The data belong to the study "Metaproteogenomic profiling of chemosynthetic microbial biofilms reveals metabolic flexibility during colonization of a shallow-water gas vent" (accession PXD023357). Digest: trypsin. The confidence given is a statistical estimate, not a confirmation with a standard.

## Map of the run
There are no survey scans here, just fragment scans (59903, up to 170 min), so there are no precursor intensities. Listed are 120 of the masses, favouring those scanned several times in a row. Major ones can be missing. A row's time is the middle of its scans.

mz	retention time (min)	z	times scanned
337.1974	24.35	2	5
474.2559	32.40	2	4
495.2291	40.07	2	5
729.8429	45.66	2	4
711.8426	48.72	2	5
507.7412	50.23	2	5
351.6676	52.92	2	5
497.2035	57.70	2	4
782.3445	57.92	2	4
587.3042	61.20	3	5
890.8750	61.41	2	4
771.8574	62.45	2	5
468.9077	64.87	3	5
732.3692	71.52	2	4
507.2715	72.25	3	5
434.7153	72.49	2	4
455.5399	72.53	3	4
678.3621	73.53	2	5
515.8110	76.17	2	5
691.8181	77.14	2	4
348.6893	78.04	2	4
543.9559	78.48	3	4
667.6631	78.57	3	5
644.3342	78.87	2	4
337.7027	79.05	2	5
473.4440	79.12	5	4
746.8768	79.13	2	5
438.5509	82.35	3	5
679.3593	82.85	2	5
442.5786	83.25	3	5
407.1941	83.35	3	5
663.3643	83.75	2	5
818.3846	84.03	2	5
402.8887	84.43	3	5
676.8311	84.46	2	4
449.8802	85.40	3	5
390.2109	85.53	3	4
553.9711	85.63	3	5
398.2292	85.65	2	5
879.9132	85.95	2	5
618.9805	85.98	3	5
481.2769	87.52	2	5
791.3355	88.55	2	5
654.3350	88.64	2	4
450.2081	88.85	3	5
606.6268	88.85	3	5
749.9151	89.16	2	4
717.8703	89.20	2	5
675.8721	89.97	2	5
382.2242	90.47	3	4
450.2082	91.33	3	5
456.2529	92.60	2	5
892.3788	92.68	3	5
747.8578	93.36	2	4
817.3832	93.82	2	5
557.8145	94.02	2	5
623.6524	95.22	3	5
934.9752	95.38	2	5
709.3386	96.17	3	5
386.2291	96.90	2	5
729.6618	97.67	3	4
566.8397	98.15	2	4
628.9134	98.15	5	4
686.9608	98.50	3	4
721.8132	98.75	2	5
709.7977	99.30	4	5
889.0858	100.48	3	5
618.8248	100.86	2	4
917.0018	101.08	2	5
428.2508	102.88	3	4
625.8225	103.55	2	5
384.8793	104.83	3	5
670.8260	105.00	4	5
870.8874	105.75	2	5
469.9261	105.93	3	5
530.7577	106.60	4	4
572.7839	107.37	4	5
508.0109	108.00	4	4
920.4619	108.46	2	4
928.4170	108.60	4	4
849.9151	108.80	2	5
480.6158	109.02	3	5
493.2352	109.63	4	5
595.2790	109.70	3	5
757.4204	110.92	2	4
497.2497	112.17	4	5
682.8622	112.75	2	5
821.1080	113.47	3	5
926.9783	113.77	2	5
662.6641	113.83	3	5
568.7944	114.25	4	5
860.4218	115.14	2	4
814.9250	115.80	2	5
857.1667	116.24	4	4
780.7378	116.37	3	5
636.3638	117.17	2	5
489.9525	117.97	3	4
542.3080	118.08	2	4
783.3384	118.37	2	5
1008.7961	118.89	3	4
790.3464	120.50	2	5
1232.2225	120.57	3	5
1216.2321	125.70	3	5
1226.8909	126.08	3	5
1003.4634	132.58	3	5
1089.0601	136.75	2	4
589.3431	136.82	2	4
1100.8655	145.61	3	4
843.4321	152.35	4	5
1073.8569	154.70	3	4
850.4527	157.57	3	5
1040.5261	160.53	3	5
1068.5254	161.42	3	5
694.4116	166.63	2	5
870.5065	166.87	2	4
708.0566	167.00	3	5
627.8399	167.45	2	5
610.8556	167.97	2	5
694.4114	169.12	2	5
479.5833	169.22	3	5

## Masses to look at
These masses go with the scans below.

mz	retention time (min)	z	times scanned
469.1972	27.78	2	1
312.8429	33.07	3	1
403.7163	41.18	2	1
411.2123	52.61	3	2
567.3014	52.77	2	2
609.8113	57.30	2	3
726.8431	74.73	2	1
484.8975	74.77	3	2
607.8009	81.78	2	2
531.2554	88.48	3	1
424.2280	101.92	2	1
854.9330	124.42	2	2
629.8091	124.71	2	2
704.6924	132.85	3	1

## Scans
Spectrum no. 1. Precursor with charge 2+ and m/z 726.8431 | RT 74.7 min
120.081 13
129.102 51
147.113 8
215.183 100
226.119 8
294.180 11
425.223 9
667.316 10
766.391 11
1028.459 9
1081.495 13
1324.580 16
Ions assigned: 147.113 y1 +K, 294.180 y2 +F, 425.223 y3 +M, 667.316 y5 +QN, 766.391 y6 +V, 1081.495 y9 +AED, 1324.580 y11 +NE, 1028.459 b9, 129.102 y1-H2O, 226.119 b2-NH3, 120.081 F immonium
Peptide: KNEAEDVQNMFK (confidence 99%)

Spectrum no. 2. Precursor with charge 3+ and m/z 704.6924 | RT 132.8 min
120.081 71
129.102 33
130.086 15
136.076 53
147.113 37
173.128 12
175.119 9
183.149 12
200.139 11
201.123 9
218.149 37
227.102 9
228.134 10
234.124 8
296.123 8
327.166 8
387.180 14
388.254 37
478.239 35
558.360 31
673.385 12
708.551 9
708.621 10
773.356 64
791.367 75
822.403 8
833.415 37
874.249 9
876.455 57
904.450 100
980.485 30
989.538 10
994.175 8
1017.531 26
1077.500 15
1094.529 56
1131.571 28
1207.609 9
Ions assigned: 147.113 y1 +K, 218.149 y2 +A, 388.254 y4 +GI, 558.360 y6 +GI, 673.385 y7 +D, 833.415 y8 +C(cam), 980.485 y9 +F, 1094.529 y10 +N, 1207.609 y11 +L, 478.239 b4, 791.367 b7 +PES, 904.450 b8 +I, 1017.531 b9 +L, 1131.571 b10 +N, 129.102 y1-H2O, 130.086 y1-NH3, 200.139 y2-H2O, 201.123 y2-NH3, 1077.500 y10-NH3, 773.356 b7-H2O, 387.180 b7-H2O 2+, 876.455 a8, 989.538 a9, 227.102 PE internal, 228.134 LN internal, 120.081 F immonium, 136.076 Y immonium
Peptide: RGYTPESILNFC(cam)DGIGIAK via the M+1 peak (confidence 99%)

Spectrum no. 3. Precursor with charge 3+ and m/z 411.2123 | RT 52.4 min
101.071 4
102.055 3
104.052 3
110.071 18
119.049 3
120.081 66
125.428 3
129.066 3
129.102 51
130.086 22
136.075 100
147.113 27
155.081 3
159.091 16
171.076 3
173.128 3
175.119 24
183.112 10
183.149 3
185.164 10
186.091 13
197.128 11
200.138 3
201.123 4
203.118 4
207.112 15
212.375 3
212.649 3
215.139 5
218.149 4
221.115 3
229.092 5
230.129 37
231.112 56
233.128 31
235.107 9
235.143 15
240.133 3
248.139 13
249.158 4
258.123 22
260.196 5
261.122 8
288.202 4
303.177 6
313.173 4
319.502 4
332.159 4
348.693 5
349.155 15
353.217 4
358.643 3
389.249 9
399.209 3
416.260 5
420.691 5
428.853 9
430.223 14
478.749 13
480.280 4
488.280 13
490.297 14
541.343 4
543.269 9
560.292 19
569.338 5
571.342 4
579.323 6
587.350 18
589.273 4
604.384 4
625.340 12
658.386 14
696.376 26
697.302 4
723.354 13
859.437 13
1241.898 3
Ions assigned: 147.113 y1 +K, 260.196 y2 +L, 488.280 y4 +NN, 625.340 y5 +H, 313.173 y5 2+, 696.376 y6 +A, 348.693 y6 2+, 859.437 y7 +Y, 430.223 y7 2+, 478.749 y8 2+ +P, 319.502 y8 3+, 129.102 y1-H2O, 130.086 y1-NH3, 258.123 b2-H2O, 589.273 b5-H2O, 420.691 b7-H2O 2+, 101.071 a1, 248.139 a2, 207.112 YA-CO internal, 229.092 NN internal, 233.128 PY-CO internal, 235.107 YA internal, 261.122 PY internal, 332.159 PYA internal, 697.302 PYAHNN internal, 110.071 H immonium, 120.081 F immonium, 136.075 Y immonium
Peptide: QFPYAHNNLK (confidence 99%)

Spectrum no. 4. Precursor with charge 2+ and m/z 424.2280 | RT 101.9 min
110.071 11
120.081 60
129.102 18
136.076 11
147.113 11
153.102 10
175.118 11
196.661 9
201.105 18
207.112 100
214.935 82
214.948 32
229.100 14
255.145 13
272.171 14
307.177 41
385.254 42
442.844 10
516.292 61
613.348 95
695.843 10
Ions assigned: 175.118 y1 +R, 272.171 y2 +P, 385.254 y3 +L, 516.292 y4 +M, 613.348 y5 +P, 307.177 y5 2+, 255.145 y2-NH3, 207.112 a2, 201.105 PM-CO internal, 229.100 PM internal, 120.081 F immonium
Peptide: SFPMLPR (confidence 95%)

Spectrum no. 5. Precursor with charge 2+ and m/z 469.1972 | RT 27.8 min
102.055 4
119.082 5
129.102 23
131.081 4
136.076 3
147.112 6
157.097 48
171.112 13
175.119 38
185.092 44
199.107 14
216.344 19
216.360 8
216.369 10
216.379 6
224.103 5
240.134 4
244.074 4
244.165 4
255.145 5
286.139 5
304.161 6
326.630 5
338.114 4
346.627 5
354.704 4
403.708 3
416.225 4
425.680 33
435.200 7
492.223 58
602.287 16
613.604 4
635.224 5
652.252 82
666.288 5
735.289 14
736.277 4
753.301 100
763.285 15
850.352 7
Ions assigned: 175.119 y1 +R, 304.161 y2 +E, 435.200 y3 +M, 492.223 y4 +G, 652.252 y5 +C(cam), 326.630 y5 2+, 753.301 y6 +T, 850.352 y7 +P, 425.680 y7 2+, 185.092 b2 +SP, 286.139 b3 +T, 635.224 y5-NH3, 735.289 y6-H2O, 736.277 y6-NH3, 157.097 a2, 171.112 PT-CO internal, 199.107 PT internal, 102.055 E immonium
Peptide: SPTC(cam)GMER (confidence 99%)

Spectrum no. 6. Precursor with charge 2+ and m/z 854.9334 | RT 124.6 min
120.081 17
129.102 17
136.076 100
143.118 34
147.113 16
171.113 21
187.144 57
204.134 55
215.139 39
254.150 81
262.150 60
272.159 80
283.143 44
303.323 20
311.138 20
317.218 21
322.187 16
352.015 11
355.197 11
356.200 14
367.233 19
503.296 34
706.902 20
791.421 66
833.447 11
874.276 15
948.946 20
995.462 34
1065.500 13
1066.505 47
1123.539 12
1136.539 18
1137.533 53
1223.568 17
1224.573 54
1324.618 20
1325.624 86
Ions assigned: 147.113 y1 +K, 204.134 y2 +G, 317.218 y3 +L, 503.296 y4 +W, 1065.500 y9, 1136.539 y10 +A, 1223.568 y11 +S, 1324.618 y12 +T, 171.113 b2 +GI, 272.159 b3 +T, 129.102 y1-H2O, 254.150 b3-H2O, 367.233 b4-H2O, 143.118 a2
Peptide: GITITSAATTC(cam)EWLGK (confidence 99%)

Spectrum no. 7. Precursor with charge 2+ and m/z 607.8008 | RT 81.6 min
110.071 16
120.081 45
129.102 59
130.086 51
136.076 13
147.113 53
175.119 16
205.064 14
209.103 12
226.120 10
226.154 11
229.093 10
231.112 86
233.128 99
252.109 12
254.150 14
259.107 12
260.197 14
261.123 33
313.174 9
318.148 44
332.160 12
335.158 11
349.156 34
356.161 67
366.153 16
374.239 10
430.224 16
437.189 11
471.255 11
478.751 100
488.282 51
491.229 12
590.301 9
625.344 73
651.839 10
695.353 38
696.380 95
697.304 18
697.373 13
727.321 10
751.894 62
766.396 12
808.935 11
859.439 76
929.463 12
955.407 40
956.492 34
Relative to scan 3, this peptide measures about 17.03 Da lighter. Recurring here: that scan's y2, y4, y5, y5 2+, y6, y7, y7 2+ and y8 2+.
Ions assigned: 147.113 y1 +K, 260.197 y2 +L, 374.239 y3 +N, 488.282 y4 +N, 625.344 y5 +H, 313.174 y5 2+, 696.380 y6 +A, 859.439 y7 +Y, 430.224 y7 2+, 956.492 y8 +P, 478.751 y8 2+, 259.107 b2 +(pyro)-QF, 356.161 b3 +P, 727.321 b6 +YAH, 955.407 b8 +NN, 129.102 y1-H2O, 130.086 y1-NH3, 471.255 y4-NH3, 231.112 a2, 209.103 AH internal, 229.093 NN internal, 233.128 PY-CO internal, 252.109 HN internal, 261.123 PY internal, 332.160 PYA internal, 366.153 HNN internal, 437.189 AHNN internal, 697.304 PYAHNN internal, 110.071 H immonium, 120.081 F immonium, 136.076 Y immonium
Peptide: (pyro)-QFPYAHNNLK (confidence 99%)

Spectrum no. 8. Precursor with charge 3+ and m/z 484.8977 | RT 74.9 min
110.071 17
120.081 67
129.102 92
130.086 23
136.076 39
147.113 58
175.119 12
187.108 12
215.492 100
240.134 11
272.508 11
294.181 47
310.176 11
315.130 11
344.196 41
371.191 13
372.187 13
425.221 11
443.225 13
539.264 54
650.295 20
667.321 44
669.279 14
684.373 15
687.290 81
The same neutral mass as scan 1, in a different charge state and at about the same time. Recurring here: that scan's y1, y2, y3 and y5.
Ions assigned: 147.113 y1 +K, 294.181 y2 +F, 425.221 y3 +M, 539.264 y4 +N, 667.321 y5 +Q, 372.187 b3 +KNE, 443.225 b4 +A, 687.290 b6 +ED, 129.102 y1-H2O, 130.086 y1-NH3, 650.295 y5-NH3, 669.279 b6-H2O, 344.196 a3, 315.130 NEA internal, 120.081 F immonium
Peptide: KNEAEDVQNMFK (confidence 99%)

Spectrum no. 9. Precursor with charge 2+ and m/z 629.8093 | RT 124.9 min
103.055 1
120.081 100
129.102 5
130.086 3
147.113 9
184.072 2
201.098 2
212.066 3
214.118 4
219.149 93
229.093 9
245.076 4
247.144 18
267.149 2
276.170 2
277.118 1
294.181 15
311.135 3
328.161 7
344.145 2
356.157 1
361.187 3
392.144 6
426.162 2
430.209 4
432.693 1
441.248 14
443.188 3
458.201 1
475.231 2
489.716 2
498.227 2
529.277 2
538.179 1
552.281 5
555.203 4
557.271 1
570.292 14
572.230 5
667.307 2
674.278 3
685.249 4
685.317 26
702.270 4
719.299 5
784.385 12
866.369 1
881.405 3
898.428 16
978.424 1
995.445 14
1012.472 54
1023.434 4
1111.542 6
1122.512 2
Ions assigned: 147.113 y1 +K, 294.181 y2 +F, 441.248 y3 +F, 570.292 y4 +E, 685.317 y5 +D, 784.385 y6 +V, 898.428 y7 +N, 1012.472 y8 +N, 1111.542 y9 +V, 247.144 b2 +FV, 361.187 b3 +N, 475.231 b4 +N, 129.102 y1-H2O, 130.086 y1-NH3, 276.170 y2-H2O, 552.281 y4-H2O, 667.307 y5-H2O, 881.405 y7-NH3, 995.445 y8-NH3, 498.227 y8-NH3 2+, 458.201 b4-NH3, 557.271 b5-NH3, 219.149 a2, 201.098 NN-CO internal, 214.118 VN internal, 229.093 NN internal, 245.076 DE internal, 277.118 EF internal, 328.161 VNN internal, 344.145 VDE internal, 392.144 DEF internal, 443.188 NNVD internal, 120.081 F immonium
Peptide: FVNNVDEFFK (confidence 99%)

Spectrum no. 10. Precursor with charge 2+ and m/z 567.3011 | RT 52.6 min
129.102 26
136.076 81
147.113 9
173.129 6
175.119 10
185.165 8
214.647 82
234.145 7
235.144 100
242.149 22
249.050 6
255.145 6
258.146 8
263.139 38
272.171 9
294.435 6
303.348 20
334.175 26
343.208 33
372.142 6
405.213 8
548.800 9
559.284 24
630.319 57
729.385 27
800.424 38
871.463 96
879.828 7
Ions assigned: 175.119 y1 +R, 272.171 y2 +P, 343.208 y3 +A, 559.284 y5 +TD, 630.319 y6 +A, 729.385 y7 +V, 800.424 y8 +A, 871.463 y9 +A, 263.139 b2 +YV, 334.175 b3 +A, 405.213 b4 +A, 255.145 y2-NH3, 235.144 a2, 242.149 VAA internal, 136.076 Y immonium
Peptide: YVAAVATDAPR (confidence 99%)

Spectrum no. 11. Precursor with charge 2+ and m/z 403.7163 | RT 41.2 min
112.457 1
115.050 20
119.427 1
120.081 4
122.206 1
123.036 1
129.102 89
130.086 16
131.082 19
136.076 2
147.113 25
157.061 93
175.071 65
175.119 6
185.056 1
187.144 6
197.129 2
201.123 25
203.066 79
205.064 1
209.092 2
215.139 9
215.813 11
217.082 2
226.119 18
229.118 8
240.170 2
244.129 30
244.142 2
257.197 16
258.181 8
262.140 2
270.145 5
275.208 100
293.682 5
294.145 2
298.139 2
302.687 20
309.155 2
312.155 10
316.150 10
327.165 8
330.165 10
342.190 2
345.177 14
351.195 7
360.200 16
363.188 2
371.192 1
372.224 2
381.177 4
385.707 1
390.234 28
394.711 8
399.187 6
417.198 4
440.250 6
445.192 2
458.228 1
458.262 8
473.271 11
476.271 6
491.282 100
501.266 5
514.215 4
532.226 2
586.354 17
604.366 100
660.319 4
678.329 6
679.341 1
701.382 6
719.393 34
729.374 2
Ions assigned: 147.113 y1 +K, 275.208 y2 +K, 390.234 y3 +D, 491.282 y4 +T, 604.366 y5 +L, 302.687 y5 2+, 719.393 y6 +D, 360.200 y6 2+, 203.066 b2 +SD, 316.150 b3 +L, 417.198 b4 +T, 532.226 b5 +D, 660.319 b6 +K, 129.102 y1-H2O, 130.086 y1-NH3, 257.197 y2-H2O, 258.181 y2-NH3, 372.224 y3-H2O, 473.271 y4-H2O, 586.354 y5-H2O, 293.682 y5-H2O 2+, 701.382 y6-H2O, 351.195 y6-H2O 2+, 185.056 b2-H2O, 298.139 b3-H2O, 399.187 b4-H2O, 514.215 b5-H2O, 175.071 a2, 394.711 precursor-H2O 2+, 187.144 LT-CO internal, 197.129 LT-H2O internal, 201.123 DL-CO internal, 215.139 LT internal, 217.082 TD internal, 229.118 DL internal, 244.129 DK internal, 312.155 DLT-H2O internal, 327.165 TDK-H2O internal, 330.165 DLT internal, 345.177 TDK internal, 445.192 DLTD internal, 458.262 LTDK internal
Peptide: SDLTDKK (confidence 99%)

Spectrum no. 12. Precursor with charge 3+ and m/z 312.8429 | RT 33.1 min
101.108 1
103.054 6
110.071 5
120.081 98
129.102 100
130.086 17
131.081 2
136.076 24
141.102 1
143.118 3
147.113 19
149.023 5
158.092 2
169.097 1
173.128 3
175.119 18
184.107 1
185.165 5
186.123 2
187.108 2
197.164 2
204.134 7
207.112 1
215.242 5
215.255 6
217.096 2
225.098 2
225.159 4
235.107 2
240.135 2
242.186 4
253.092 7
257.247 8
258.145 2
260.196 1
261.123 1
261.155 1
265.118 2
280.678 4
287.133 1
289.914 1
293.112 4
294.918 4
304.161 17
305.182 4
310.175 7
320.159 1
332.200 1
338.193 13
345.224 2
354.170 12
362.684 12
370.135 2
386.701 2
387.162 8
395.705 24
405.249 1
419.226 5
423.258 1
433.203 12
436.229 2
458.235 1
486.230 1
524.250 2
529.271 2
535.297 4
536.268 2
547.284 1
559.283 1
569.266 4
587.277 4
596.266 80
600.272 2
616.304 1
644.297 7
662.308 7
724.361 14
Ions assigned: none
Peptide: not identified

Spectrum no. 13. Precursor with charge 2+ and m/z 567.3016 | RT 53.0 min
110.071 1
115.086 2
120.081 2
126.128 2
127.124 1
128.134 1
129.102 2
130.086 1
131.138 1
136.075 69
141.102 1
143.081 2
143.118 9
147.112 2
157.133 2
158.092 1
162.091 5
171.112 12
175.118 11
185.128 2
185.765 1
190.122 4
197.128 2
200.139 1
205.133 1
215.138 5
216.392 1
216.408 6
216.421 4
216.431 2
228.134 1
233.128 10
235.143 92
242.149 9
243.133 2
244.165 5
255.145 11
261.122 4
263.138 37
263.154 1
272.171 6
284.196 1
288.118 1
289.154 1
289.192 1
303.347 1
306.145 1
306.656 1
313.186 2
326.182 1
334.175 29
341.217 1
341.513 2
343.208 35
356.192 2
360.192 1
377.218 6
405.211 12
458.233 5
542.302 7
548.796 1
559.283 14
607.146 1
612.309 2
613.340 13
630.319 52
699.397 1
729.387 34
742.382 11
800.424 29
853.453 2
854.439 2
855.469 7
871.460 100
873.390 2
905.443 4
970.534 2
Same precursor as scan 10 and at about the same time. Recurring here: that scan's y1, y2, y3, y5, y6, y7, y8 and y9.
Ions assigned: 175.118 y1 +R, 272.171 y2 +P, 343.208 y3 +A, 458.233 y4 +D, 559.283 y5 +T, 630.319 y6 +A, 729.387 y7 +V, 800.424 y8 +A, 871.460 y9 +A, 970.534 y10 +V, 263.138 b2 +YV, 334.175 b3 +A, 405.211 b4 +A, 158.092 y1-NH3, 255.145 y2-NH3, 326.182 y3-NH3, 612.309 y6-H2O, 306.656 y6-H2O 2+, 356.192 y7-H2O 2+, 853.453 y9-H2O, 854.439 y9-NH3, 235.143 a2, 377.218 a4, 115.086 AA-CO internal, 143.081 AA internal, 143.118 VA-CO internal, 171.112 VA internal, 242.149 VAA internal, 288.118 ATD internal, 313.186 AAVA internal, 341.217 VAAV internal, 136.075 Y immonium
Peptide: YVAAVATDAPR (confidence 99%)

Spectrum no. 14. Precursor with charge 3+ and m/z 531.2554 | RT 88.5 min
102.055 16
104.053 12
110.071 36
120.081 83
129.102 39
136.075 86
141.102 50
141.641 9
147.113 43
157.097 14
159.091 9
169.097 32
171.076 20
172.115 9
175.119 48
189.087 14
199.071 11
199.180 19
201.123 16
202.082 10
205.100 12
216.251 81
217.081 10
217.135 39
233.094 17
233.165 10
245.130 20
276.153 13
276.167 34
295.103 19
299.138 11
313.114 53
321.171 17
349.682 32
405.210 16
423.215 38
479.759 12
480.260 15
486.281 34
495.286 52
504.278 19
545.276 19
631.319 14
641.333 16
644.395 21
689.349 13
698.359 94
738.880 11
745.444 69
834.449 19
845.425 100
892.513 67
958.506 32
Ions assigned: 175.119 y1 +R, 276.167 y2 +T, 405.210 y3 +E, 504.278 y4 +V, 641.333 y5 +H, 321.171 y5 2+, 698.359 y6 +G, 349.682 y6 2+, 845.425 y7 +F, 423.215 y7 2+, 958.506 y8 +L, 479.759 y8 2+, 545.276 y9 2+ +M, 631.319 y11 2+ +AT, 217.081 b2 +ES, 199.071 b2-H2O, 313.114 b3-H2O, 102.055 a1, 189.087 a2, 202.082 SN internal, 205.100 TM-CO internal, 217.135 ML-CO internal, 233.094 TM internal, 245.130 ML internal, 104.053 M immonium, 110.071 H immonium, 120.081 F immonium
Peptide: ESNATMLFGHVETR (confidence 99%)

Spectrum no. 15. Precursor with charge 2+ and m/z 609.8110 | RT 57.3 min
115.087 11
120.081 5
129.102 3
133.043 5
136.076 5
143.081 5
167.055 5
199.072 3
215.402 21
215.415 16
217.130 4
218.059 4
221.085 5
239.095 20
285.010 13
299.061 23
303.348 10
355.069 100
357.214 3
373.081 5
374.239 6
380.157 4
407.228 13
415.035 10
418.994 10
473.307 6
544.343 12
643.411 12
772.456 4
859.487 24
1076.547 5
Ions assigned: 374.239 y3 +VQK, 473.307 y4 +V, 544.343 y5 +A, 643.411 y6 +V, 129.102 y1-H2O, 357.214 y3-NH3
Peptide: NMESNVAVVQK (confidence 90%)

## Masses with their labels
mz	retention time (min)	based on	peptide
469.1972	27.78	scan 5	SPTC(cam)GMER
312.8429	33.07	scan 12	unknown
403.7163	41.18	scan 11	SDLTDKK
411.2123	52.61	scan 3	QFPYAHNNLK
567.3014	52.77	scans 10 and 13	YVAAVATDAPR
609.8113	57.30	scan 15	NMESNVAVVQK
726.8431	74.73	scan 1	KNEAEDVQNMFK
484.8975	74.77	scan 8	KNEAEDVQNMFK
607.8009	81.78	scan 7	(pyro)-QFPYAHNNLK
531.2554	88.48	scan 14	ESNATMLFGHVETR
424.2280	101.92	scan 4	SFPMLPR
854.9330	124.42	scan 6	GITITSAATTC(cam)EWLGK
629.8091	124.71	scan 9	FVNNVDEFFK
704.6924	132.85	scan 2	RGYTPESILNFC(cam)DGIGIAK via the M+1 peak